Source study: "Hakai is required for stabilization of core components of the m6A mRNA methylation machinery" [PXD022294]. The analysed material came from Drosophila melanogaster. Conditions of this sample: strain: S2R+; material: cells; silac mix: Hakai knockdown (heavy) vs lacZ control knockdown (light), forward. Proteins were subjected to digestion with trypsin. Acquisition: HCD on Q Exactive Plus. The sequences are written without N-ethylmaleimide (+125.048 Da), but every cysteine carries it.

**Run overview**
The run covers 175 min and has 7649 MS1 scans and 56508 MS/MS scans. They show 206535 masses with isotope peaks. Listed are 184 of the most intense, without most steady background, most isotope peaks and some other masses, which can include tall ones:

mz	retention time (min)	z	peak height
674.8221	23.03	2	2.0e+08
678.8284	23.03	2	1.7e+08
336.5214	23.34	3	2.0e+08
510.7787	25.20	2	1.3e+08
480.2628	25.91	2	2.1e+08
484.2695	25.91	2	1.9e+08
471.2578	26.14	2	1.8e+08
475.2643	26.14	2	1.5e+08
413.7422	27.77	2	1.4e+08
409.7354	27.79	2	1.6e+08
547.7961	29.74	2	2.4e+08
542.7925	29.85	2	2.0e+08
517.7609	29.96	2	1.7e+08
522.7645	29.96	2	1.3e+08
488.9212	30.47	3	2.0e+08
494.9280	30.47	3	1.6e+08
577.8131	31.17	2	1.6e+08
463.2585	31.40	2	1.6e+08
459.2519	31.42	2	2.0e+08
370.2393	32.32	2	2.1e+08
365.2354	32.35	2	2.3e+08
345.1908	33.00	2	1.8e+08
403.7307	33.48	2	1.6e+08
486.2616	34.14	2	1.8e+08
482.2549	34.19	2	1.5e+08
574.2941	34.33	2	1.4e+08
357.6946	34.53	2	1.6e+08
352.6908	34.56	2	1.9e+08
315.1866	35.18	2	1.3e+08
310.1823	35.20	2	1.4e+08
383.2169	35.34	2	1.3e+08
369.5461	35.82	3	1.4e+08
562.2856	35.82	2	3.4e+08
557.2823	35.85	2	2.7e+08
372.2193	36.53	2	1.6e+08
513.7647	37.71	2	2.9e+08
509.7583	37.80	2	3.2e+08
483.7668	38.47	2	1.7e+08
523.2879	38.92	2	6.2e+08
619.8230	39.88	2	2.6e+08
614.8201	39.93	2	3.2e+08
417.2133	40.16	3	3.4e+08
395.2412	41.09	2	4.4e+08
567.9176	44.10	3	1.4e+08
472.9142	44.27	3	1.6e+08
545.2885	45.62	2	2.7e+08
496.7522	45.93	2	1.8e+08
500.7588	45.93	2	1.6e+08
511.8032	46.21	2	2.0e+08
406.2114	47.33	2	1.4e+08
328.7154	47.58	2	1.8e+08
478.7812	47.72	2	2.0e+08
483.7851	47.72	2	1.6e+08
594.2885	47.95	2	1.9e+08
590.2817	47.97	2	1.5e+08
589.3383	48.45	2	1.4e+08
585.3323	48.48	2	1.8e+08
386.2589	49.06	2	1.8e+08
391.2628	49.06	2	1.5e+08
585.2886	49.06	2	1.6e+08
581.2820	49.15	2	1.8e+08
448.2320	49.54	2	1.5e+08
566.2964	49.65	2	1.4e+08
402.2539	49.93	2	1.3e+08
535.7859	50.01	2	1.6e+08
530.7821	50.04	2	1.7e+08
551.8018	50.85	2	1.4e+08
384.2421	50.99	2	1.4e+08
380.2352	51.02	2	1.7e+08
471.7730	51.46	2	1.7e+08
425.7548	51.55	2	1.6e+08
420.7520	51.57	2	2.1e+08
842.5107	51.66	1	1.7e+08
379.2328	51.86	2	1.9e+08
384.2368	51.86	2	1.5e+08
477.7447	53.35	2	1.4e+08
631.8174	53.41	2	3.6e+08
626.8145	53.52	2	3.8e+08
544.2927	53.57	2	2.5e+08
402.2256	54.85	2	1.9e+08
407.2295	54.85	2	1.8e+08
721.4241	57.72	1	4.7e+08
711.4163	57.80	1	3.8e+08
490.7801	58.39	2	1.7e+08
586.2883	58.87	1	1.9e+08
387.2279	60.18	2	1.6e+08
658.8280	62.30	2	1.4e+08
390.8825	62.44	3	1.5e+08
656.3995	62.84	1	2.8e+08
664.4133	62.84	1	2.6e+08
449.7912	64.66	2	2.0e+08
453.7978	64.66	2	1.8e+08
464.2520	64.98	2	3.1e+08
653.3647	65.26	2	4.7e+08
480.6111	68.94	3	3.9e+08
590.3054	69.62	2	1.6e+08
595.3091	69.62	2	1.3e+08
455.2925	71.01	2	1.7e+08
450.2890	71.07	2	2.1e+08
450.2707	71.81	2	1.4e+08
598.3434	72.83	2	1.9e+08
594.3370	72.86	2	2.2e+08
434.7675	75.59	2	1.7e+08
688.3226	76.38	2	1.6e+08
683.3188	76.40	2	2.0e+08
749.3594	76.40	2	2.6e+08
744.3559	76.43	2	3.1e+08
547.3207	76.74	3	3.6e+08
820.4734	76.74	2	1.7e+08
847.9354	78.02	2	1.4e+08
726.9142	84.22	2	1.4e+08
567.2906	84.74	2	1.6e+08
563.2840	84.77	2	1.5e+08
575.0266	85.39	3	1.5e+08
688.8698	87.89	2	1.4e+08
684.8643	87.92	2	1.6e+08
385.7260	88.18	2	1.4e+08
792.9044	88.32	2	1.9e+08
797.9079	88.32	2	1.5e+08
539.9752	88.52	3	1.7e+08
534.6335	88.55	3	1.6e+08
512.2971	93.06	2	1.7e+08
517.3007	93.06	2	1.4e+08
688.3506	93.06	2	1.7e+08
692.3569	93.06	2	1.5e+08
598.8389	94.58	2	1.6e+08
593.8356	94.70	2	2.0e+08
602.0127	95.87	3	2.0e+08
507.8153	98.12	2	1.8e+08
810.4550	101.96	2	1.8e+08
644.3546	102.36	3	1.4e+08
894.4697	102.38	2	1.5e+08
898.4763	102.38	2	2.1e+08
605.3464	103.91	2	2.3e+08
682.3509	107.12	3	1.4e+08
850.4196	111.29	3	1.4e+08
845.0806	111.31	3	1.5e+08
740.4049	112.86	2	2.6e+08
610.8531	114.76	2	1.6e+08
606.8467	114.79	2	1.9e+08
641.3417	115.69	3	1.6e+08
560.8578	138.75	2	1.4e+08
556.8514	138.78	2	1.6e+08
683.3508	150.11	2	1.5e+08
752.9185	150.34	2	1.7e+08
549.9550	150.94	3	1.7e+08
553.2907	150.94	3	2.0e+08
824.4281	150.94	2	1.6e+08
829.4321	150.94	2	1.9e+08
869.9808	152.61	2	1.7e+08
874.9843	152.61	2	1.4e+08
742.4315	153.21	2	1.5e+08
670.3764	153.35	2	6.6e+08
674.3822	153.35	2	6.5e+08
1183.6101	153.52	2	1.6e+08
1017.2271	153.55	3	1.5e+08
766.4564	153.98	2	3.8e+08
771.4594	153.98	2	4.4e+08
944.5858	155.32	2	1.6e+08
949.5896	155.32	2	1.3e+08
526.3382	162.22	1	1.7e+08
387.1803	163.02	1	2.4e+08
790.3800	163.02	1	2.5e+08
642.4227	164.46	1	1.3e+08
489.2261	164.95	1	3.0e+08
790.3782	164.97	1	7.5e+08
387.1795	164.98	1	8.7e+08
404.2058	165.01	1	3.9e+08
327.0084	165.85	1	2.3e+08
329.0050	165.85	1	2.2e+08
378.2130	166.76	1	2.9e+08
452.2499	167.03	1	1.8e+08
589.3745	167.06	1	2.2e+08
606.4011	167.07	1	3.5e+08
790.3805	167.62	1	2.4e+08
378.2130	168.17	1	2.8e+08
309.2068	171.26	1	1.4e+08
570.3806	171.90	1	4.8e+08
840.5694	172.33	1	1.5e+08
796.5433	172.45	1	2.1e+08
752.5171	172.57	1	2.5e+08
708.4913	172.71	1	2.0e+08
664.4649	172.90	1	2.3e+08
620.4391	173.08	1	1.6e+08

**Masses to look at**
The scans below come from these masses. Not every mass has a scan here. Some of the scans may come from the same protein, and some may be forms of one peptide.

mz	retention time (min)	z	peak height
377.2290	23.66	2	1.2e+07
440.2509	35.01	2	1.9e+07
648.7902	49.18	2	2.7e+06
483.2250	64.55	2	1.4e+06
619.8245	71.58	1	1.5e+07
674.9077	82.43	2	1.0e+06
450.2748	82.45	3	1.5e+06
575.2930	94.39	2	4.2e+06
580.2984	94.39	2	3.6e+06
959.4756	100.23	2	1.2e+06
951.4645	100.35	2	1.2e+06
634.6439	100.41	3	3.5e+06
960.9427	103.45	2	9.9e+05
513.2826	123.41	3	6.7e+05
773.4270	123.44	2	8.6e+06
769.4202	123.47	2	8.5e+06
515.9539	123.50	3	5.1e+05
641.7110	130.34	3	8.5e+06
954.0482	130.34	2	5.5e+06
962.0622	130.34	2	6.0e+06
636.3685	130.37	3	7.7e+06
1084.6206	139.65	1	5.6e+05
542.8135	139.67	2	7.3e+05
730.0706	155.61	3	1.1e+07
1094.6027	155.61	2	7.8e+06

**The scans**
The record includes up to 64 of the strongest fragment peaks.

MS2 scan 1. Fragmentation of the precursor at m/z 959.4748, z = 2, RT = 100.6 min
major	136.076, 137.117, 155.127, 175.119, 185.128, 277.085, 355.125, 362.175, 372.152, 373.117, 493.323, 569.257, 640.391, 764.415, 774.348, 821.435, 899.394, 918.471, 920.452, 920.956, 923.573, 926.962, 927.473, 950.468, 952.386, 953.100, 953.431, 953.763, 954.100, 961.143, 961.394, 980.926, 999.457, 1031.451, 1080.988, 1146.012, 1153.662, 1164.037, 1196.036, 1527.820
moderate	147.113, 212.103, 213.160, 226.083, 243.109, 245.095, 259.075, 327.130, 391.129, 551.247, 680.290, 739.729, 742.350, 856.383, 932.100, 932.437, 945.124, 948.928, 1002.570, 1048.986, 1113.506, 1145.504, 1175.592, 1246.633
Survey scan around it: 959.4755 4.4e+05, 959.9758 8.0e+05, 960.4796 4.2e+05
Rank 1: EM(ox)NPNYTEFK(+8)FPQIK(+8) 0.99
From: Protein kinase shaggy (sgg, P18431)
Assignments: Imm-Y at 136.08, y1-H2O+ at 137.12, y1+ at 155.13, b2-H2O+ at 259.08, b2+ at 277.09, b3-CH4SO+ at 327.13, b3-H2O+ at 373.12, b3+ at 391.13, y4+ at 493.32, y5+ at 640.39, y12++ at 764.42, y13++ at 821.44, y7+ at 923.57, parent-CH4SO++ at 927.47, parent-H2O++ at 950.47, y9+ at 1153.66, y12+ at 1527.82

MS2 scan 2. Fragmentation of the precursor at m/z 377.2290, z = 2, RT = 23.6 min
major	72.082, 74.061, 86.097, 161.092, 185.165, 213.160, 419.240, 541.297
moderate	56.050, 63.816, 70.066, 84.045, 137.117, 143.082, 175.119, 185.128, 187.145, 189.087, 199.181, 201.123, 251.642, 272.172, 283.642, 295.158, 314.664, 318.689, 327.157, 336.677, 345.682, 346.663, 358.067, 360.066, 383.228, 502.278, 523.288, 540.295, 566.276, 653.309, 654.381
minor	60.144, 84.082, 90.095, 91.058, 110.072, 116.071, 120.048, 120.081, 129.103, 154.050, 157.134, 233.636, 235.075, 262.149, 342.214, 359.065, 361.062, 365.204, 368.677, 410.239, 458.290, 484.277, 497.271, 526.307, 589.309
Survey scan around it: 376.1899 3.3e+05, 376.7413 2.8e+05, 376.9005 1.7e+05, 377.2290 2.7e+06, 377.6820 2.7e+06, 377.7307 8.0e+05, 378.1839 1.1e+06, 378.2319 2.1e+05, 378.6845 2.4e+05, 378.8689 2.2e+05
Rank 1: VLGTPTR(+10) 0.99
From: Protein kinase shaggy (sgg, P18431)
Assignments: Imm-P at 70.07, Imm-V at 72.08, Imm-T at 74.06, Imm-L/I at 86.10, y1+ at 185.13, a2+ at 185.17, b2+ at 213.16, y4-H2O++ at 233.64, y5-H2O++ at 262.15, y6-H2O++ at 318.69, y3+ at 383.23, y4+ at 484.28, y5-H2O+ at 523.29, y5+ at 541.30, y6+ at 654.38

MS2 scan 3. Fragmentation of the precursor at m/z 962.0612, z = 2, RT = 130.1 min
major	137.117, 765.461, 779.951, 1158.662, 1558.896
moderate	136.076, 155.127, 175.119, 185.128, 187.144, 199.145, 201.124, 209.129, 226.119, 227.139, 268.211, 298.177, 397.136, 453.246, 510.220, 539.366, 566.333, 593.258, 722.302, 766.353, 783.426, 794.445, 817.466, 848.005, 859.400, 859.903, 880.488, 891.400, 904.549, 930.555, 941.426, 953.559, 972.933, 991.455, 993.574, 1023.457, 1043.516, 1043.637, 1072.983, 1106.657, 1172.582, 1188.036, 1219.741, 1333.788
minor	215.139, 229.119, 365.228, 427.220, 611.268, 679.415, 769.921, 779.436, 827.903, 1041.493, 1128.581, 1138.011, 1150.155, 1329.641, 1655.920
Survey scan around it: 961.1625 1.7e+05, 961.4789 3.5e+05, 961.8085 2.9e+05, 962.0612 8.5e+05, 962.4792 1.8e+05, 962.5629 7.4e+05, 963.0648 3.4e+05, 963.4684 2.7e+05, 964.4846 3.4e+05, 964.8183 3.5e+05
Rank 1: DIK(+8)PQNLLLDPETAVLK(+8) 0.99
From: Protein kinase shaggy (sgg, P18431)
Assignments: y1-H2O+ at 137.12, y1+ at 155.13, a2+ at 201.12, int. PQ at 226.12, b2+ at 229.12, y2+ at 268.21, b3+ at 365.23, int. PQNL at 453.25, y5+ at 539.37, int. PQNLL at 566.33, int. PQNLLL at 679.42, y7+ at 765.46, b14-H2O++ at 769.92, y14++ at 779.95, b7+ at 817.47, y15++ at 848.01, y8+ at 880.49, y16++ at 904.55, b8+ at 930.56, y9+ at 993.57, b9+ at 1043.64, y10+ at 1106.66, b10+ at 1158.66, y11+ at 1219.74, y12+ at 1333.79, y14+ at 1558.90, b15+ at 1655.92

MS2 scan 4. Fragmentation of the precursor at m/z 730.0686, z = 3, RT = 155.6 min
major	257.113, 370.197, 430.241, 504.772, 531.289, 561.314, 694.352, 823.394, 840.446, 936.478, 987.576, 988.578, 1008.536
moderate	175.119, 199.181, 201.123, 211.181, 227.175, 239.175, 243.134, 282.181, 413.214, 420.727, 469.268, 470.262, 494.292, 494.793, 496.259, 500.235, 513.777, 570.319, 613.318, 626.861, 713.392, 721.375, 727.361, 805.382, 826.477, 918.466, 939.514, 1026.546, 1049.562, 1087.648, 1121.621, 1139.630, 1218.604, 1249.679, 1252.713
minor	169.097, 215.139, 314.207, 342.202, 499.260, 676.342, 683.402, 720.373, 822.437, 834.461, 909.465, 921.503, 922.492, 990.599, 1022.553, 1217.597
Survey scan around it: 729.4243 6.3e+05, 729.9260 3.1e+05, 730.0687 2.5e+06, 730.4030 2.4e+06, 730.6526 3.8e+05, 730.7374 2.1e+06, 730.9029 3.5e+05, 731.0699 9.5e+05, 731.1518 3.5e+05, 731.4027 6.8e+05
Rank 1: TPTEAINLVSLLLEYTPSAR 0.98
From: Protein kinase shaggy (sgg, P18431)
Assignments: y1+ at 175.12, int. LL-CO at 199.18, int. SL at 201.12, int. LE-CO at 215.14, int. LL at 227.18, int. LE at 243.13, int. SLL at 314.21, y4-NH3+ at 413.21, y4+ at 430.24, b5+ at 500.24, y5+ at 531.29, b6+ at 613.32, y6-H2O+ at 676.34, y6+ at 694.35, b7+ at 727.36, y7-H2O+ at 805.38, b8-H2O+ at 822.44, y7+ at 823.39, b8+ at 840.45, y8-H2O+ at 918.47, b9-H2O+ at 921.50, b9-NH3+ at 922.49, y8+ at 936.48, b9+ at 939.51, b10-H2O+ at 1008.54, b10+ at 1026.55, y9+ at 1049.56, b11-H2O+ at 1121.62, b11+ at 1139.63, y11+ at 1249.68, b12+ at 1252.71

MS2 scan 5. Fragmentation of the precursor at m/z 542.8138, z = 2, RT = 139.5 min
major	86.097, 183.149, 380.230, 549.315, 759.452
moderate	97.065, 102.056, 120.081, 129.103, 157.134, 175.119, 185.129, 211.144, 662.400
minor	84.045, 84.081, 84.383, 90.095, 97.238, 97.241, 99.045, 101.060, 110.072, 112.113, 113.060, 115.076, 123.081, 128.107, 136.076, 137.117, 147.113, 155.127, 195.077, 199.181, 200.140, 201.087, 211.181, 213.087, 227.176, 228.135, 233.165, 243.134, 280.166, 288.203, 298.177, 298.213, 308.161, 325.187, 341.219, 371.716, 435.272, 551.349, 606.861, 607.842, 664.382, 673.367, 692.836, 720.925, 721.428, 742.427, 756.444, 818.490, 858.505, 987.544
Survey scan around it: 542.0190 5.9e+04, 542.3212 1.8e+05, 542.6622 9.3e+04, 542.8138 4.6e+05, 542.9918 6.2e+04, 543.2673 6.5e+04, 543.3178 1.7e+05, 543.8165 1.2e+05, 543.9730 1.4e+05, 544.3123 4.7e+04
Rank 1: (pyro)-QTIPINFIR 0.99
From: Protein kinase shaggy (sgg, P18431)
Assignments: a1+ at 84.05, Imm-L/I at 86.10, Imm-F at 120.08, y1+ at 175.12, int. IP-CO at 183.15, b2-H2O+ at 195.08, int. IN-CO at 200.14, int. IP at 211.14, b2+ at 213.09, int. IN at 228.14, y2+ at 288.20, a3+ at 298.18, b3-H2O+ at 308.16, int. PIN at 325.19, y6-NH3++ at 371.72, y6++ at 380.23, y3+ at 435.27, y4+ at 549.32, y5+ at 662.40, y6-NH3+ at 742.43, y6+ at 759.45

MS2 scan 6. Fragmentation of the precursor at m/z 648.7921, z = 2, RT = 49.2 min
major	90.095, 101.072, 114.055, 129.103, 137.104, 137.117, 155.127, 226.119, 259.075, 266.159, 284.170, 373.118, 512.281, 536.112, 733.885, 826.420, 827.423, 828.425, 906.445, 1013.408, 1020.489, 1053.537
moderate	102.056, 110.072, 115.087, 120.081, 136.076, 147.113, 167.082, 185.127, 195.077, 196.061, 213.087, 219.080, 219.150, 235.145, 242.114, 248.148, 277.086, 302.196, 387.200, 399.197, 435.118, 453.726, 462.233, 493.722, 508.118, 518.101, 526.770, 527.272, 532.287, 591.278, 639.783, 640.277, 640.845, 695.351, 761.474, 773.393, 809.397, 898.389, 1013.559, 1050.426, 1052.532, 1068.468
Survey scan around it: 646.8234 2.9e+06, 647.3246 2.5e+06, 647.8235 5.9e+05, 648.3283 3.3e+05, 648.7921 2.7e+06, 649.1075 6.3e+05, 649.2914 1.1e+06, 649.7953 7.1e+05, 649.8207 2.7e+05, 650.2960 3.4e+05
Against scan 1, the neutral mass is about 621.37 Da lighter. Recurring here: scan 1's b2+ and y1+. Shifted by that mass, divided by the ion's charge: that scan's y9+ to 532.29 (y4+ here), y12+ to 906.45 (y7+ here), y12++ to 453.73 (y7++ here).
Rank 1: EM(ox)NPNYTEFK(+8) 0.90
From: Protein kinase shaggy (sgg, P18431)
Assignments: a1+ at 102.06, Imm-F at 120.08, Imm-Y at 136.08, y1-H2O+ at 137.12, y1+ at 155.13, b2-CH4SO+ at 213.09, b2-H2O+ at 259.08, b2+ at 277.09, y2+ at 302.20, b3-H2O+ at 373.12, y7++ at 453.73, y4+ at 532.29, parent-H2O++ at 639.78, parent-NH3++ at 640.28, y5+ at 695.35, y6+ at 809.40, y7+ at 906.45, y8+ at 1020.49

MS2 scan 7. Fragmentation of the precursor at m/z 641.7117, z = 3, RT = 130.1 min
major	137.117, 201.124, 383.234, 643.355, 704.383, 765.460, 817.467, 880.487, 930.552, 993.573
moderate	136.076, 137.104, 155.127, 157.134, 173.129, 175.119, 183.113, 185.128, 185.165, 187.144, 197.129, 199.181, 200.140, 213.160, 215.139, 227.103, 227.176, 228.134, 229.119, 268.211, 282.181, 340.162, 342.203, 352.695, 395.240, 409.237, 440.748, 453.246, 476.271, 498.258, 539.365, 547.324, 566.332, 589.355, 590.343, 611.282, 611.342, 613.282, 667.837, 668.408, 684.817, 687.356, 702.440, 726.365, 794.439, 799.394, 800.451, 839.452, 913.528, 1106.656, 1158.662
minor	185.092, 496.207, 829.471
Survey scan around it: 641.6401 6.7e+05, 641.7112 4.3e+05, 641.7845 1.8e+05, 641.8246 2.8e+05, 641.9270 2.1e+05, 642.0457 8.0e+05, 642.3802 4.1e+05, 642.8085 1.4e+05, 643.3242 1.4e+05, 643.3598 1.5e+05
Same neutral mass as scan 3, in a different charge state and at about the same time. Shared peaks include scan 3's b10+, y1+, y2+, y5+, y7+, y8+, y9+ and y10+.
Rank 1: DIK(+8)PQNLLLDPETAVLK(+8) 0.99
From: Protein kinase shaggy (sgg, P18431)
Assignments: y1-H2O+ at 137.12, y1+ at 155.13, int. VL-CO at 185.17, int. LL-CO at 199.18, int. NL-CO at 200.14, a2+ at 201.12, int. VL at 213.16, int. PE at 227.10, int. LL at 227.18, int. NL at 228.13, b2+ at 229.12, y2+ at 268.21, int. PQN at 340.16, int. LLD at 342.20, b6++ at 352.70, y7++ at 383.23, b7++ at 409.24, y8++ at 440.75, int. PQNL at 453.25, int. K(+8)PQN at 476.27, int. PETAV at 498.26, y5+ at 539.37, int. PQNLL at 566.33, b5+ at 590.34, int. PETAVL at 611.34, y6+ at 668.41, b6-NH3+ at 687.36, b6+ at 704.38, y7+ at 765.46, b7+ at 817.47, y8+ at 880.49, b8-NH3+ at 913.53, b8+ at 930.55, y9+ at 993.57, y10+ at 1106.66, b10+ at 1158.66

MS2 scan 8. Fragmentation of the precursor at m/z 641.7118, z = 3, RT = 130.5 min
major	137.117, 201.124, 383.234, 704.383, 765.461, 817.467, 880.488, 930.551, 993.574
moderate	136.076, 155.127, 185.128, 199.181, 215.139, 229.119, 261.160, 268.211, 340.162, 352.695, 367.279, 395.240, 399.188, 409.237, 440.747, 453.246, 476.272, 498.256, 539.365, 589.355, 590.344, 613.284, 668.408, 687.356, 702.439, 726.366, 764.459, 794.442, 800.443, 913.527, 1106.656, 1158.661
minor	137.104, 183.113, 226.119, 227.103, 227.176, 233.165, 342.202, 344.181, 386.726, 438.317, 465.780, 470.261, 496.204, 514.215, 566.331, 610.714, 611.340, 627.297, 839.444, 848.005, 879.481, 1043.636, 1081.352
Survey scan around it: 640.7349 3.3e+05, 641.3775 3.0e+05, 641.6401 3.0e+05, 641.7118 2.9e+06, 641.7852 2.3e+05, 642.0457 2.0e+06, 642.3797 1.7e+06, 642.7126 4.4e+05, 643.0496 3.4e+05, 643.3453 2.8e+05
The same precursor as scan 7 and at about the same time. The peaks in common include scan 7's y5+, y6+, y7+, y7++, y8+, y8++, y9+ and y10+.
Rank 1: DIK(+8)PQNLLLDPETAVLK(+8) 0.99
From: Protein kinase shaggy (sgg, P18431)
Assignments: y1-H2O+ at 137.12, y1+ at 155.13, int. LL-CO at 199.18, a2+ at 201.12, int. PQ at 226.12, int. PE at 227.10, int. LL at 227.18, b2+ at 229.12, y2+ at 268.21, int. PQN at 340.16, int. LLD at 342.20, b6-NH3++ at 344.18, b6++ at 352.70, y3+ at 367.28, y7++ at 383.23, int. PETA at 399.19, b7++ at 409.24, y4+ at 438.32, y8++ at 440.75, int. PQNL at 453.25, b8++ at 465.78, int. K(+8)PQN at 476.27, int. PETAV at 498.26, y5+ at 539.37, int. PQNLL at 566.33, b5+ at 590.34, int. PETAVL at 611.34, y6+ at 668.41, b6-NH3+ at 687.36, b6+ at 704.38, y7+ at 765.46, b7-NH3+ at 800.44, b7+ at 817.47, y15++ at 848.01, y8+ at 880.49, b8-NH3+ at 913.53, b8+ at 930.55, y9+ at 993.57, b9+ at 1043.64, y10+ at 1106.66, b10+ at 1158.66

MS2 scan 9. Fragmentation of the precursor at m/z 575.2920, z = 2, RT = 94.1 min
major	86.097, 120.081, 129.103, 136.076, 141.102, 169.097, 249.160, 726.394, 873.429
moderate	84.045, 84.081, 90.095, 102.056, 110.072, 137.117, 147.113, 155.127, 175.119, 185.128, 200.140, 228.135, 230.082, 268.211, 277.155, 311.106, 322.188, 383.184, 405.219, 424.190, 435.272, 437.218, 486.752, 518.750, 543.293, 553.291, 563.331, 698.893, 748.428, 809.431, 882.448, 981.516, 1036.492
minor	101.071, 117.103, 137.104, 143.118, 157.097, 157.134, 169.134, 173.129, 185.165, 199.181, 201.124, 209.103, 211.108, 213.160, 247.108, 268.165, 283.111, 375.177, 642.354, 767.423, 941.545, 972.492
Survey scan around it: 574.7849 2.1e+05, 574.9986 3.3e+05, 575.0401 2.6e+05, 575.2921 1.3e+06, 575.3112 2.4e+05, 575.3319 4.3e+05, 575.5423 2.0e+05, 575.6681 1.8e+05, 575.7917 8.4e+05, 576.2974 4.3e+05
Rank 1: LYM(ox)YQLFR 0.99
From: Protein kinase shaggy (sgg, P18431)
Assignments: Imm-Q-NH3 at 84.05, Imm-L/I at 86.10, Imm-Q at 101.07, Imm-F at 120.08, Imm-Y at 136.08, y1+ at 175.12, a2+ at 249.16, b2+ at 277.16, int. YM(ox)-CO at 283.11, int. YM(ox) at 311.11, y2+ at 322.19, y6-CH4SO++ at 405.22, b3+ at 424.19, y3+ at 435.27, y6++ at 437.22, y7-CH4SO++ at 486.75, y7++ at 518.75, parent-CH4SO++ at 543.29, y4+ at 563.33, y5+ at 726.39, y6-CH4SO+ at 809.43, y6+ at 873.43, y7-CH4SO+ at 972.49, y7+ at 1036.49

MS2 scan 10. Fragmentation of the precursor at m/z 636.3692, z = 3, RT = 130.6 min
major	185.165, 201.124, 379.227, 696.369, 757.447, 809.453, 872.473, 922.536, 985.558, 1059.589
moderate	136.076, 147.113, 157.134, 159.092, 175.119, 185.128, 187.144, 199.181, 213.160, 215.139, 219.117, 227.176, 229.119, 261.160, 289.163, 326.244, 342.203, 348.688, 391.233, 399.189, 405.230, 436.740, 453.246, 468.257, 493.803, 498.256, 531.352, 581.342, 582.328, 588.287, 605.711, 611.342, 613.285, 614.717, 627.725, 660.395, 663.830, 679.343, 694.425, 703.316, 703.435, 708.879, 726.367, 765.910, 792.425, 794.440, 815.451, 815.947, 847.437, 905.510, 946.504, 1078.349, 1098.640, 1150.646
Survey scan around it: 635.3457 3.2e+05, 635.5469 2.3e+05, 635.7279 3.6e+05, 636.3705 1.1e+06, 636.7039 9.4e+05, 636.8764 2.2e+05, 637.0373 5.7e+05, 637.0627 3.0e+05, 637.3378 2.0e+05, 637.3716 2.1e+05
Rank 1: DIKPQNLLLDPETAVLK 0.99
From: Protein kinase shaggy (sgg, P18431)
Assignments: y1+ at 147.11, int. VL-CO at 185.17, int. LL-CO at 199.18, a2+ at 201.12, int. VL at 213.16, int. LL at 227.18, b2+ at 229.12, int. LLD at 342.20, b6++ at 348.69, y7++ at 379.23, int. PETA at 399.19, b7++ at 405.23, y8++ at 436.74, int. PQNL at 453.25, int. KPQN at 468.26, int. PETAV at 498.26, y5+ at 531.35, b5+ at 582.33, int. PETAVL at 611.34, y6+ at 660.40, b6-NH3+ at 679.34, b6+ at 696.37, y7+ at 757.45, b14-H2O++ at 765.91, b7-NH3+ at 792.43, b7+ at 809.45, b15-H2O++ at 815.45, b15-NH3++ at 815.95, y8+ at 872.47, b8-NH3+ at 905.51, b8+ at 922.54, y9+ at 985.56, y10+ at 1098.64, b10+ at 1150.65

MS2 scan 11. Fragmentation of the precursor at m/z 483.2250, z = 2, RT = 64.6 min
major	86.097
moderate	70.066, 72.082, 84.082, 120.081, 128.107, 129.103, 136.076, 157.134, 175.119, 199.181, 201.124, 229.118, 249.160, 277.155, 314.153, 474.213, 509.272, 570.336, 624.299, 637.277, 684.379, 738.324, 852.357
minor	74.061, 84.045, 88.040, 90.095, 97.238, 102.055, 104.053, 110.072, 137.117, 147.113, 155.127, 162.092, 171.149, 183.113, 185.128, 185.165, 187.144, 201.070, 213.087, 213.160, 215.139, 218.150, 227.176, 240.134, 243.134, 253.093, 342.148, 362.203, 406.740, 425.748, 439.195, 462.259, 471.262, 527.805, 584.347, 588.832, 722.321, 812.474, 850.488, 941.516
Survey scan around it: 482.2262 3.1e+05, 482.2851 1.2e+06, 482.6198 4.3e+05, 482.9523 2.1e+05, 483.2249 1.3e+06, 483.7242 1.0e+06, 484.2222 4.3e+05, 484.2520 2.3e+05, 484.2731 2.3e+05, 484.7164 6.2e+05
Rank 1: LCDFGSAK 0.99
From: Protein kinase shaggy (sgg, P18431) (or a close relative)
Assignments: Imm-K-NH3 at 84.08, Imm-L/I at 86.10, Imm-D at 88.04, Imm-F at 120.08, y1-H2O+ at 129.10, y1+ at 147.11, y2-NH3+ at 201.12, y2+ at 218.15, a2+ at 314.15, b2+ at 342.15, y4+ at 362.20, y5+ at 509.27, y6+ at 624.30, y7+ at 852.36
Likely also present: LYIIEKNPNAIR/3 at m/z 481.95, with y1+ at 175.12, b2+ at 277.16, y5+ at 570.34, y6+ at 684.38, y7+ at 812.47, y8+ at 941.52

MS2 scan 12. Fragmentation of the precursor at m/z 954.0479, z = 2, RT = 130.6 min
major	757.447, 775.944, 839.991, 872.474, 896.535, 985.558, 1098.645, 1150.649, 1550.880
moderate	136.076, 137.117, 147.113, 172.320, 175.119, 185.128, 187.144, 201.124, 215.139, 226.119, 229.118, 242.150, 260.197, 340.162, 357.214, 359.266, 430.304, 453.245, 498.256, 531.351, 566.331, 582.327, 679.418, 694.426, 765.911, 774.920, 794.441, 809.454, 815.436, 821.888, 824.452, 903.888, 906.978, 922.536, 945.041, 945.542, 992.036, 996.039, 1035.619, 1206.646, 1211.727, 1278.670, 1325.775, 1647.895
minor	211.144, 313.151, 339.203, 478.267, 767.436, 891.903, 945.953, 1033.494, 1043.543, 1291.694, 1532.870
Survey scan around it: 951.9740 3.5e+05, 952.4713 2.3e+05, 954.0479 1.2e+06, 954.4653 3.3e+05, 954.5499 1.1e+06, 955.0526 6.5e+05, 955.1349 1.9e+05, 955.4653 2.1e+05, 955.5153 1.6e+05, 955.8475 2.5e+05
Same neutral mass as scan 10, in a different charge state and at about the same time. The peaks in common include that scan's b8+, b10+, y1+, y5+, y7+, y8+, y9+ and y10+.
Rank 1: DIKPQNLLLDPETAVLK 0.99
From: Protein kinase shaggy (sgg, P18431)
Assignments: y1+ at 147.11, a2+ at 201.12, int. PQ at 226.12, b2+ at 229.12, y2+ at 260.20, b3-H2O+ at 339.20, int. PQN at 340.16, b3+ at 357.21, y3+ at 359.27, y4+ at 430.30, int. PQNL at 453.25, int. PETAV at 498.26, y5+ at 531.35, int. PQNLL at 566.33, b5+ at 582.33, int. PQNLLL at 679.42, y7+ at 757.45, b14-H2O++ at 765.91, y14-NH3++ at 767.44, b14++ at 774.92, y14++ at 775.94, b7+ at 809.45, b15++ at 824.45, y15++ at 839.99, y8+ at 872.47, y16++ at 896.54, b8+ at 922.54, parent-H2O++ at 945.04, parent-NH3++ at 945.54, y9+ at 985.56, b9+ at 1035.62, y10+ at 1098.65, b10+ at 1150.65, y11+ at 1211.73, y12+ at 1325.78, y14-H2O+ at 1532.87, y14+ at 1550.88, b15+ at 1647.90

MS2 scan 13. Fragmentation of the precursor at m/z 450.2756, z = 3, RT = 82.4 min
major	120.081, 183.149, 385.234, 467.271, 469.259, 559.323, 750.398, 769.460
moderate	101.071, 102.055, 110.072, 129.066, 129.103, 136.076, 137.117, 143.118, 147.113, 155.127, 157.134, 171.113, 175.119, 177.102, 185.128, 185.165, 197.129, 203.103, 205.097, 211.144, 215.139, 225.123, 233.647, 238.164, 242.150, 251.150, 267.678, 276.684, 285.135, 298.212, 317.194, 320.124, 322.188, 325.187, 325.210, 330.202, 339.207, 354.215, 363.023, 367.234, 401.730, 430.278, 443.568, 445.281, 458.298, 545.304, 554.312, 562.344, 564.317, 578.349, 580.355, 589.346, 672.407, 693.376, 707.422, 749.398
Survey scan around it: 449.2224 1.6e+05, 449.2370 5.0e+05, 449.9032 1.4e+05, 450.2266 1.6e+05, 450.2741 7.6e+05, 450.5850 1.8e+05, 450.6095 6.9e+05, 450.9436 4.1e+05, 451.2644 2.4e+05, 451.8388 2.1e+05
Rank 1: TK(+8)QTIPINFIR(+10) 0.99
From: Protein kinase shaggy (sgg, P18431)
Assignments: Imm-Q at 101.07, Imm-F at 120.08, int. IP-CO at 183.15, y1+ at 185.13, int. TI-H2O at 197.13, int. IP at 211.14, int. TI at 215.14, b2+ at 238.16, y2+ at 298.21, int. PIN at 325.19, b6-H2O++ at 330.20, b6++ at 339.21, y6++ at 385.23, y3+ at 445.28, b4+ at 467.27, y4+ at 559.32, b5-H2O+ at 562.34, b5+ at 580.36, y5+ at 672.41, y6+ at 769.46

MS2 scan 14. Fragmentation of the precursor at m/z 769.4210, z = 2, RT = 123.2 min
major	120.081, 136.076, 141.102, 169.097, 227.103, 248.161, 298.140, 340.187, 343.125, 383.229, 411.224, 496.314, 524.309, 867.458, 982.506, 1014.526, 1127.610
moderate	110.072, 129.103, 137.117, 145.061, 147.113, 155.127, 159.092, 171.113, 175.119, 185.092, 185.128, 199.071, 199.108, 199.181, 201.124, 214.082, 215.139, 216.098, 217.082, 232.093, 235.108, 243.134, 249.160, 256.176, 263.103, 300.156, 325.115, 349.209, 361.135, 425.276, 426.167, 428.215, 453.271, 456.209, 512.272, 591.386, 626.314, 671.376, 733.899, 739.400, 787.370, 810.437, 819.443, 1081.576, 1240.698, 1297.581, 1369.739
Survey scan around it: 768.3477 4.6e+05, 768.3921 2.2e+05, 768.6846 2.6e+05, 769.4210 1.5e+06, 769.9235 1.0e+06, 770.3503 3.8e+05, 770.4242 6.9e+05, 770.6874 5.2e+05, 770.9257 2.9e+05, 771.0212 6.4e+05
Rank 1: APELIFGAINYTTK 0.99
From: Protein kinase shaggy (sgg, P18431)
Assignments: Imm-F at 120.08, y1-H2O+ at 129.10, Imm-Y at 136.08, a2+ at 141.10, y1+ at 147.11, b2+ at 169.10, int. AI at 185.13, int. PE-CO at 199.11, int. EL-CO at 215.14, int. PE at 227.10, int. EL at 243.13, y2+ at 248.16, b3+ at 298.14, int. PEL at 340.19, y3+ at 349.21, a4+ at 383.23, b4+ at 411.22, int. PELI at 453.27, a5+ at 496.31, y4+ at 512.27, b5+ at 524.31, y5+ at 626.31, b6+ at 671.38, y13++ at 733.90, y6+ at 739.40, y7+ at 810.44, y8+ at 867.46, y9+ at 1014.53, y10+ at 1127.61, y11+ at 1240.70, y12+ at 1369.74

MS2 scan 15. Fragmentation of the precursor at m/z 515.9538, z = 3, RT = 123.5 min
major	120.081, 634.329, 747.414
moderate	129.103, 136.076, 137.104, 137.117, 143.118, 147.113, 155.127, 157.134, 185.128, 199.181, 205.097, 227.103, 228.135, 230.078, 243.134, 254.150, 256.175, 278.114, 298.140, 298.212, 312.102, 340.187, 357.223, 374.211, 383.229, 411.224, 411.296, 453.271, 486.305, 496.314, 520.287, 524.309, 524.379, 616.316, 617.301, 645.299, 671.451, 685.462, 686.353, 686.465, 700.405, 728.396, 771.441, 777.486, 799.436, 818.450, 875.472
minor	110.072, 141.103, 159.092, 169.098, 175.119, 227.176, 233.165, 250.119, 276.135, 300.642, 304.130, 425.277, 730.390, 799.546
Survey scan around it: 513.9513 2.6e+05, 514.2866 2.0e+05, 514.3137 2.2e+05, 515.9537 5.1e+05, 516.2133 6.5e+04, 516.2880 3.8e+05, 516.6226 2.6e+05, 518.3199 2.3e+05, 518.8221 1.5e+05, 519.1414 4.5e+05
Compared with scan 14, the neutral mass is about 8.01 Da heavier. Recurring here: scan 14's b2+, b3+, b4+ and b5+. Moved by the same mass: that scan's y1+ to 155.13, y2+ to 256.18, y3+ to 357.22, y4+ to 520.29, y5+ to 634.33.
Rank 1: APELIFGAINYTTK(+8) 0.99
From: Protein kinase shaggy (sgg, P18431)
Assignments: Imm-F at 120.08, Imm-Y at 136.08, y1-H2O+ at 137.12, a2+ at 141.10, y1+ at 155.13, int. AI-CO at 157.13, b2+ at 169.10, int. AI at 185.13, int. LI-CO at 199.18, int. FG at 205.10, int. PE at 227.10, int. LI at 227.18, int. IN at 228.14, int. EL at 243.13, int. NY-CO at 250.12, y2+ at 256.18, int. FGA at 276.14, int. NY at 278.11, b3+ at 298.14, int. PEL at 340.19, y3+ at 357.22, y6++ at 374.21, a4+ at 383.23, b4+ at 411.22, int. PELI at 453.27, a5+ at 496.31, y4+ at 520.29, b5+ at 524.31, y5-H2O+ at 616.32, y5-NH3+ at 617.30, y5+ at 634.33, a7+ at 700.41, b7+ at 728.40, y6-NH3+ at 730.39, y6+ at 747.41, a8+ at 771.44, b8+ at 799.44, y7+ at 818.45, y8+ at 875.47

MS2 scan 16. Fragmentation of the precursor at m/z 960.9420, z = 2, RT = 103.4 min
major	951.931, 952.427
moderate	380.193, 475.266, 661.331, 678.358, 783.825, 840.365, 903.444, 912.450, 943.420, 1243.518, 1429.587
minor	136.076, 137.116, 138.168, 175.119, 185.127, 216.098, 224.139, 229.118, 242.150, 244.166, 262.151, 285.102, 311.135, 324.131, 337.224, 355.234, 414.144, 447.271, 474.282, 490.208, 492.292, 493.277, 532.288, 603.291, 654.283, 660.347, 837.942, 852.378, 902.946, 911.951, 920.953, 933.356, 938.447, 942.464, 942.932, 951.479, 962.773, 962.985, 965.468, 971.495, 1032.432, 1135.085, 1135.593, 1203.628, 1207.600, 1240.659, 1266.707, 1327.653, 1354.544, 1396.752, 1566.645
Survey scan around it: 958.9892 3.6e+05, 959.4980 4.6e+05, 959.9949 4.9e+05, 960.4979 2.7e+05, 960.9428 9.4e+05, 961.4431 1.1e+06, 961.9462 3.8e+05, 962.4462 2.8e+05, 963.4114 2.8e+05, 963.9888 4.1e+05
Rank 1: QLLHGEPNVSY(ph)ICSR 0.99
From: Protein kinase shaggy (sgg, P18431)
Assignments: Imm-Y at 136.08, y1+ at 175.12, b2-H2O+ at 224.14, b2+ at 242.15, y2+ at 262.15, int. HGE at 324.13, b3-H2O+ at 337.22, b3+ at 355.23, b4-H2O+ at 474.28, b4-NH3+ at 475.27, y3+ at 490.21, b4+ at 492.29, b5-NH3+ at 532.29, y4+ at 603.29, b6-H2O+ at 660.35, b6-NH3+ at 661.33, b6+ at 678.36, y12++ at 783.83, y13++ at 840.37, parent-H3PO4++ at 911.95, y6+ at 933.36, parent-H2O++ at 951.93, parent-NH3++ at 952.43, b9-NH3+ at 971.50, y7+ at 1032.43, y9+ at 1243.52, y10-H2O+ at 1354.54, y11+ at 1429.59, y12+ at 1566.65

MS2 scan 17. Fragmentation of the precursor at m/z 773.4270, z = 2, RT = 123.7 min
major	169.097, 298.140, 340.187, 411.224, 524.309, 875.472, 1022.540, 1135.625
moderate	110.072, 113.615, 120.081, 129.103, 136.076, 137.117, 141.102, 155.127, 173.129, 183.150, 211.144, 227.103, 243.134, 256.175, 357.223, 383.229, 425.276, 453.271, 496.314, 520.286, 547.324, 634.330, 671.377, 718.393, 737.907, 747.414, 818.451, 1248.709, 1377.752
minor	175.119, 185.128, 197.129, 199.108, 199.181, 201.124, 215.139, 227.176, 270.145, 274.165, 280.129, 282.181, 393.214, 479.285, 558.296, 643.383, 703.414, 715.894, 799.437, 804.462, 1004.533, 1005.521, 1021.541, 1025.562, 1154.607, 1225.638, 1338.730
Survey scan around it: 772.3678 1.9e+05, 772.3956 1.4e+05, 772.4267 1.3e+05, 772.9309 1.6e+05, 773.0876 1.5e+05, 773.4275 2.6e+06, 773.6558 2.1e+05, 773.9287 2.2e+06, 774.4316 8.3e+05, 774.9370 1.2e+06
The same neutral mass as scan 15, in a different charge state and at about the same time. Recurring here: that scan's y1+, y2+, y3+, y4+, y5+, y6+, y7+ and y8+.
Rank 1: APELIFGAINYTTK(+8) 0.99
From: Protein kinase shaggy (sgg, P18431)
Assignments: Imm-F at 120.08, Imm-Y at 136.08, y1-H2O+ at 137.12, a2+ at 141.10, y1+ at 155.13, b2+ at 169.10, int. AI at 185.13, int. PE-CO at 199.11, int. LI-CO at 199.18, int. EL-CO at 215.14, int. PE at 227.10, int. LI at 227.18, int. EL at 243.13, y2+ at 256.18, a3+ at 270.15, b3-H2O+ at 280.13, b3+ at 298.14, int. PEL at 340.19, y3+ at 357.22, a4+ at 383.23, b4-H2O+ at 393.21, b4+ at 411.22, int. PELI at 453.27, a5+ at 496.31, y4+ at 520.29, b5+ at 524.31, y5+ at 634.33, a6+ at 643.38, b6+ at 671.38, y13++ at 737.91, y6+ at 747.41, b8+ at 799.44, y7+ at 818.45, y8+ at 875.47, y9-H2O+ at 1004.53, y9-NH3+ at 1005.52, y9+ at 1022.54, y10+ at 1135.63, y11+ at 1248.71, y12+ at 1377.75

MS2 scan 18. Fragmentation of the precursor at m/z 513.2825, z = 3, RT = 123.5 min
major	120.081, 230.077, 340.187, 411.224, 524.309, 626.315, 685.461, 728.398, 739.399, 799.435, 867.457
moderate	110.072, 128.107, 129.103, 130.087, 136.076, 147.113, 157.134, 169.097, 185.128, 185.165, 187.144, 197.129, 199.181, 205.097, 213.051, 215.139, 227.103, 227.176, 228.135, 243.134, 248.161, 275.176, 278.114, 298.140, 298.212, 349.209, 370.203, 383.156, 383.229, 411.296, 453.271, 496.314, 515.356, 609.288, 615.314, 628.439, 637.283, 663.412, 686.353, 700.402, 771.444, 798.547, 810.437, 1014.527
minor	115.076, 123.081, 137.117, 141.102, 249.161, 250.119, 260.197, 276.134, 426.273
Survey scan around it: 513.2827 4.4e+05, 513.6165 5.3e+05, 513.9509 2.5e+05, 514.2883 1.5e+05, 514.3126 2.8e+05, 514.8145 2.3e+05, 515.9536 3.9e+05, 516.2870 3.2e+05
Same neutral mass as scan 14, in a different charge state and at about the same time. The peaks in common include that scan's y1+, y2+, y3+, y5+, y6+, y7+, y8+ and y9+.
Rank 1: APELIFGAINYTTK 0.99
From: Protein kinase shaggy (sgg, P18431)
Assignments: Imm-F at 120.08, y1-H2O+ at 129.10, y1-NH3+ at 130.09, Imm-Y at 136.08, a2+ at 141.10, y1+ at 147.11, int. AI-CO at 157.13, b2+ at 169.10, int. AI at 185.13, int. LI-CO at 199.18, int. FG at 205.10, int. EL-CO at 215.14, int. PE at 227.10, int. LI at 227.18, int. IN at 228.14, int. EL at 243.13, y2+ at 248.16, int. NY-CO at 250.12, int. FGA at 276.13, int. NY at 278.11, b3+ at 298.14, int. PEL at 340.19, y3+ at 349.21, y6++ at 370.20, a4+ at 383.23, b4+ at 411.22, int. PELI at 453.27, a5+ at 496.31, b5+ at 524.31, y5-NH3+ at 609.29, y5+ at 626.32, a7+ at 700.40, b7+ at 728.40, y6+ at 739.40, a8+ at 771.44, b8+ at 799.44, y7+ at 810.44, y8+ at 867.46, y9+ at 1014.53

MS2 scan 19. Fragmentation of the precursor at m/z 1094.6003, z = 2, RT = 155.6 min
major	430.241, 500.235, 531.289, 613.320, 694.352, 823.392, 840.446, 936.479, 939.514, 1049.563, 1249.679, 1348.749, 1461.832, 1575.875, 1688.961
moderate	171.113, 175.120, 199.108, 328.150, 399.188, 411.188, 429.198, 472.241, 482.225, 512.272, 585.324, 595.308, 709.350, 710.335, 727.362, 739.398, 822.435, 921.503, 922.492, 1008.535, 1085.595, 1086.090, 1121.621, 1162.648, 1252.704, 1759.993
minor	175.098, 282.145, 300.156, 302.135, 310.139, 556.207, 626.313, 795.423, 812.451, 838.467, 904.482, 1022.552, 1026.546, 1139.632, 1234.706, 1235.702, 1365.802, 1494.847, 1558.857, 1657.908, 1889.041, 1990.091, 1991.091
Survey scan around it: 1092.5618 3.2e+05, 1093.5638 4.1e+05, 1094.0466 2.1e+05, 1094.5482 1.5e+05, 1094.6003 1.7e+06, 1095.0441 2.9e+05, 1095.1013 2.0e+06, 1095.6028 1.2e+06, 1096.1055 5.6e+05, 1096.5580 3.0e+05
Same neutral mass as scan 4, at another charge and at about the same time. Shared peaks include that scan's y1+, y4+, y5+, y6+, y7+, y8+, y9+ and y11+.
Rank 1: TPTEAINLVSLLLEYTPSAR 0.99
From: Protein kinase shaggy (sgg, P18431)
Assignments: a2+ at 171.11, y1+ at 175.12, b2+ at 199.11, b3-H2O+ at 282.15, b3+ at 300.16, int. TEA at 302.14, int. PTE-H2O at 310.14, int. PTE at 328.15, int. PTEA at 399.19, b4-H2O+ at 411.19, b4+ at 429.20, y4+ at 430.24, a5+ at 472.24, b5-H2O+ at 482.23, b5+ at 500.24, int. PTEAI at 512.27, y5+ at 531.29, a6+ at 585.32, b6-H2O+ at 595.31, b6+ at 613.32, int. PTEAIN at 626.31, y6+ at 694.35, b7-H2O+ at 709.35, b7-NH3+ at 710.34, b7+ at 727.36, a8+ at 812.45, b8-H2O+ at 822.44, y7+ at 823.39, b8+ at 840.45, b9-H2O+ at 921.50, b9-NH3+ at 922.49, y8+ at 936.48, b9+ at 939.51, b10-H2O+ at 1008.54, b10+ at 1026.55, y9+ at 1049.56, parent-H2O++ at 1085.60, parent-NH3++ at 1086.09, b11-H2O+ at 1121.62, b11+ at 1139.63, y10+ at 1162.65, b12-H2O+ at 1234.71, b12-H2O+ 13C at 1235.70, y11+ at 1249.68, b12+ at 1252.70, y12+ at 1348.75, b13+ at 1365.80, y13+ at 1461.83, b14+ at 1494.85, y14-NH3+ at 1558.86, y14+ at 1575.88, b15+ at 1657.91, y15+ at 1688.96, y16+ at 1759.99, y17+ at 1889.04, y18+ at 1990.09, y18+ 13C at 1991.09

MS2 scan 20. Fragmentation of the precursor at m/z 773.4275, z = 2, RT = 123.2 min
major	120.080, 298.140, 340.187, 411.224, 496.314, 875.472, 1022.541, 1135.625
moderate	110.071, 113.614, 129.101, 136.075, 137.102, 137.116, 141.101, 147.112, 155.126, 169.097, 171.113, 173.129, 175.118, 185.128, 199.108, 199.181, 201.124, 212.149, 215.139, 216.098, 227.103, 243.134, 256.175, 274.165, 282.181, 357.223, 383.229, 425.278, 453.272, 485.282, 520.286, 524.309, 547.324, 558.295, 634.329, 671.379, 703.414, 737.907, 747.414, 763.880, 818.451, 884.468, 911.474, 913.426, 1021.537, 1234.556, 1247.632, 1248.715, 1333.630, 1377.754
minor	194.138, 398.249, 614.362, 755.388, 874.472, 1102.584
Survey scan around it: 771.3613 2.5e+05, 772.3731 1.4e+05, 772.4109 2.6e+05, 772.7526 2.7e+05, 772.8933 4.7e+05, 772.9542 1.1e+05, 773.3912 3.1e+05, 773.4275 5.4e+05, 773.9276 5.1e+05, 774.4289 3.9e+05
Same neutral mass as scan 15, at another charge and at about the same time. Recurring here: scan 15's y1+, y2+, y3+, y4+, y5+, y6+, y7+ and y8+.
Rank 1: APELIFGAINYTTK(+8) 0.99
From: Protein kinase shaggy (sgg, P18431)
Assignments: Imm-F at 120.08, Imm-Y at 136.08, y1-H2O+ at 137.12, a2+ at 141.10, y1+ at 155.13, b2+ at 169.10, int. AI at 185.13, int. PE-CO at 199.11, int. EL-CO at 215.14, int. PE at 227.10, int. EL at 243.13, y2+ at 256.18, b3+ at 298.14, int. PEL at 340.19, y3+ at 357.22, a4+ at 383.23, b4+ at 411.22, int. PELI at 453.27, a5+ at 496.31, y4+ at 520.29, b5+ at 524.31, y5+ at 634.33, b6+ at 671.38, y13++ at 737.91, y6+ at 747.41, y7+ at 818.45, y8+ at 875.47, y9+ at 1022.54, y10+ at 1135.63, y11+ at 1248.72, y12+ at 1377.75

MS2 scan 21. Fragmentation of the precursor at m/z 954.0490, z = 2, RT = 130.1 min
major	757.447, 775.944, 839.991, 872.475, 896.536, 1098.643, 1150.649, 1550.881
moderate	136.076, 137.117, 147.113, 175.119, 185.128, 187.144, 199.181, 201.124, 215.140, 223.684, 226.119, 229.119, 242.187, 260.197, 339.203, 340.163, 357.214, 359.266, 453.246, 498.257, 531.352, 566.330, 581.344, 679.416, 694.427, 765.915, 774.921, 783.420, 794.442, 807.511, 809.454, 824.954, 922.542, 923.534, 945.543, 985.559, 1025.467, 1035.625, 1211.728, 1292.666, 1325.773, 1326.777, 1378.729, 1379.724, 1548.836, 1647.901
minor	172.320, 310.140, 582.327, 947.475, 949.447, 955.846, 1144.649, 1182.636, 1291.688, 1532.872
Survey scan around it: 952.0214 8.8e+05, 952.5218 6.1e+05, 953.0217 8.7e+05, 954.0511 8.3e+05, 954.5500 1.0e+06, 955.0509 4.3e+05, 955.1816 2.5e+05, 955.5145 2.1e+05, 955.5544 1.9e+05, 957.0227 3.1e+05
Same precursor as scan 12 and at about the same time. Recurring here: that scan's y9+, y10+, y11+, y12+, y14+, y14++, y15++ and y16++.
Rank 1: DIKPQNLLLDPETAVLK 0.99
From: Protein kinase shaggy (sgg, P18431)
Assignments: y1+ at 147.11, a2+ at 201.12, int. PQ at 226.12, b2+ at 229.12, y2-H2O+ at 242.19, y2+ at 260.20, b3-H2O+ at 339.20, int. PQN at 340.16, b3+ at 357.21, y3+ at 359.27, int. PQNL at 453.25, int. PETAV at 498.26, y5+ at 531.35, int. PQNLL at 566.33, b5+ at 582.33, int. PQNLLL at 679.42, y7+ at 757.45, b14-H2O++ at 765.92, b14++ at 774.92, y14++ at 775.94, b7+ at 809.45, y15++ at 839.99, y8+ at 872.48, y16++ at 896.54, b8+ at 922.54, parent-NH3++ at 945.54, y9+ at 985.56, b9+ at 1035.63, y10+ at 1098.64, b10+ at 1150.65, y11+ at 1211.73, y12+ at 1325.77, y12+ 13C at 1326.78, y14-H2O+ at 1532.87, b14+ at 1548.84, y14+ at 1550.88, b15+ at 1647.90

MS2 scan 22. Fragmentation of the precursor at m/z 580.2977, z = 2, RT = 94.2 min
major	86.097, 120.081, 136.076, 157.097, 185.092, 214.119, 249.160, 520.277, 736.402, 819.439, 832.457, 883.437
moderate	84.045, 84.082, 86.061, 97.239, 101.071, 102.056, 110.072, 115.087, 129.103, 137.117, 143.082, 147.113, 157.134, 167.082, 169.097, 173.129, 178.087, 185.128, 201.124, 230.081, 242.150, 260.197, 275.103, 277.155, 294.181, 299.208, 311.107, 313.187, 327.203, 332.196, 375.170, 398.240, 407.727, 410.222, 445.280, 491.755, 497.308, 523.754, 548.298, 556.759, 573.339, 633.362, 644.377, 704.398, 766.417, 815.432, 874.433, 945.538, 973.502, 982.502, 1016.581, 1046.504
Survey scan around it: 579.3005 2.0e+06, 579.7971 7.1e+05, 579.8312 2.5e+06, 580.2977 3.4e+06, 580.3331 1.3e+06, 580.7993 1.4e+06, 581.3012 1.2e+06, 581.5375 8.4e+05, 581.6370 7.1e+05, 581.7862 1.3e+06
Compared with scan 9, the neutral mass is about 10.01 Da heavier. Shared peaks include that scan's b2+. Moved by the same mass: that scan's y1+ to 185.13, y2+ to 332.20, y3+ to 445.28, y4+ to 573.34, y5+ to 736.40.
Rank 1: LYM(ox)YQLFR(+10) 0.99
From: Protein kinase shaggy (sgg, P18431)
Assignments: Imm-Q-NH3 at 84.05, Imm-L/I at 86.10, Imm-Q at 101.07, Imm-F at 120.08, Imm-Y at 136.08, y1+ at 185.13, a2+ at 249.16, b2+ at 277.16, y2+ at 332.20, y3+ at 445.28, y7-CH4SO++ at 491.76, y7++ at 523.75, parent-CH4SO++ at 548.30, y4+ at 573.34, y5+ at 736.40, y6-CH4SO+ at 819.44, y6+ at 883.44, y7-CH4SO+ at 982.50, y7+ at 1046.50

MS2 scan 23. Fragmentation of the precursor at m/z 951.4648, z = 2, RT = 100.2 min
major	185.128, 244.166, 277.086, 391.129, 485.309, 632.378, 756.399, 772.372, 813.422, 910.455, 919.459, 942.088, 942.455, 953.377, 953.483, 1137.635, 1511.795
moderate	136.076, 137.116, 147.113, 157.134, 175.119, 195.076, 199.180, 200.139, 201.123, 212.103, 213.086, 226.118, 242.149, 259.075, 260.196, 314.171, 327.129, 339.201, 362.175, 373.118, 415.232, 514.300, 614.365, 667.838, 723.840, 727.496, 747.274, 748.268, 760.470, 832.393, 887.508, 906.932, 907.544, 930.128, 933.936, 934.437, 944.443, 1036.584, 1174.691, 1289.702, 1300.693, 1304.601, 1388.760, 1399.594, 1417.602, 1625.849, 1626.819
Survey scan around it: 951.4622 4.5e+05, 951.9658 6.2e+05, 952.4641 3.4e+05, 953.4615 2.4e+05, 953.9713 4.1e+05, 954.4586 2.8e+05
Relative to scan 1, the neutral mass is about 16.02 Da lighter. Shared peaks include that scan's b2+ and b3+. Shifted by that mass, divided by the ion's charge: scan 1's y7+ to 907.54, y9+ to 1137.64, y12+ to 1511.80, y12++ to 756.40, y13++ to 813.42.
Rank 1: EM(ox)NPNYTEFKFPQIK 0.99
From: Protein kinase shaggy (sgg, P18431)
Assignments: Imm-Y at 136.08, y1+ at 147.11, int. NP at 212.10, b2-CH4SO+ at 213.09, int. PQ at 226.12, int. QI at 242.15, b2-H2O+ at 259.08, y2+ at 260.20, b2+ at 277.09, b3-CH4SO+ at 327.13, int. PQI at 339.20, b3-H2O+ at 373.12, b3+ at 391.13, y4+ at 485.31, y5+ at 632.38, b6-H2O+ at 747.27, b6-NH3+ at 748.27, y12++ at 756.40, y6+ at 760.47, y13++ at 813.42, y7+ at 907.54, parent-CH4SO++ at 919.46, parent-H2O++ at 942.46, y8+ at 1036.58, y9+ at 1137.64, y10+ at 1300.69, b11-H2O+ at 1399.59, b11+ at 1417.60, y12+ at 1511.80, y13+ at 1625.85

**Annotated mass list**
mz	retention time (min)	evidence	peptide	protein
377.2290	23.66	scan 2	VLGTPTR(+10)	sgg
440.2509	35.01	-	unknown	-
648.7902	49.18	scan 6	EM(ox)NPNYTEFK(+8)	sgg
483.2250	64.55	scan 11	LCDFGSAK	sgg (or a close relative)
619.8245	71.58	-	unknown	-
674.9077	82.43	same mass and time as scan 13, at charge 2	TK(+8)QTIPINFIR(+10)	sgg
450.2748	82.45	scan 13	TK(+8)QTIPINFIR(+10)	sgg
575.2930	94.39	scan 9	LYM(ox)YQLFR	sgg
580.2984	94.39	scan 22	LYM(ox)YQLFR(+10)	sgg
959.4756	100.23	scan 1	EM(ox)NPNYTEFK(+8)FPQIK(+8)	sgg
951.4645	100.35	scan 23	EM(ox)NPNYTEFKFPQIK	sgg
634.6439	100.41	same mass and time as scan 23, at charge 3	EM(ox)NPNYTEFKFPQIK	sgg
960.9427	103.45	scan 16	QLLHGEPNVSY(ph)ICSR	sgg
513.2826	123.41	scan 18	APELIFGAINYTTK	sgg
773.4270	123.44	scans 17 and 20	APELIFGAINYTTK(+8)	sgg
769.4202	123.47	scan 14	APELIFGAINYTTK	sgg
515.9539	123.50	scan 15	APELIFGAINYTTK(+8)	sgg
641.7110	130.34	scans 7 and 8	DIK(+8)PQNLLLDPETAVLK(+8)	sgg
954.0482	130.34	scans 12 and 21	DIKPQNLLLDPETAVLK	sgg
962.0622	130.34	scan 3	DIK(+8)PQNLLLDPETAVLK(+8)	sgg
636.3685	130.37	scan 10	DIKPQNLLLDPETAVLK	sgg
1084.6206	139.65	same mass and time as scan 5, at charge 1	(pyro)-QTIPINFIR	sgg
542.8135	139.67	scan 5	(pyro)-QTIPINFIR	sgg
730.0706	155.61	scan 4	TPTEAINLVSLLLEYTPSAR	sgg
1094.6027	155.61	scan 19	TPTEAINLVSLLLEYTPSAR	sgg

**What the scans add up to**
- Scans 1, 2, 3, 4, 5, 6, 7, 8, 9, 10, 11, 12, 13, 14, 15, 16, 17, 18, 19, 20, 21, 22 and 23: 11 peptides of Protein kinase shaggy (sgg, P18431). These scans cover residues 147-165, 179-218, 222-235, 270-276, 281-295 and 307-326 of its 514 residues. 1 of the peptides could also come from a close relative.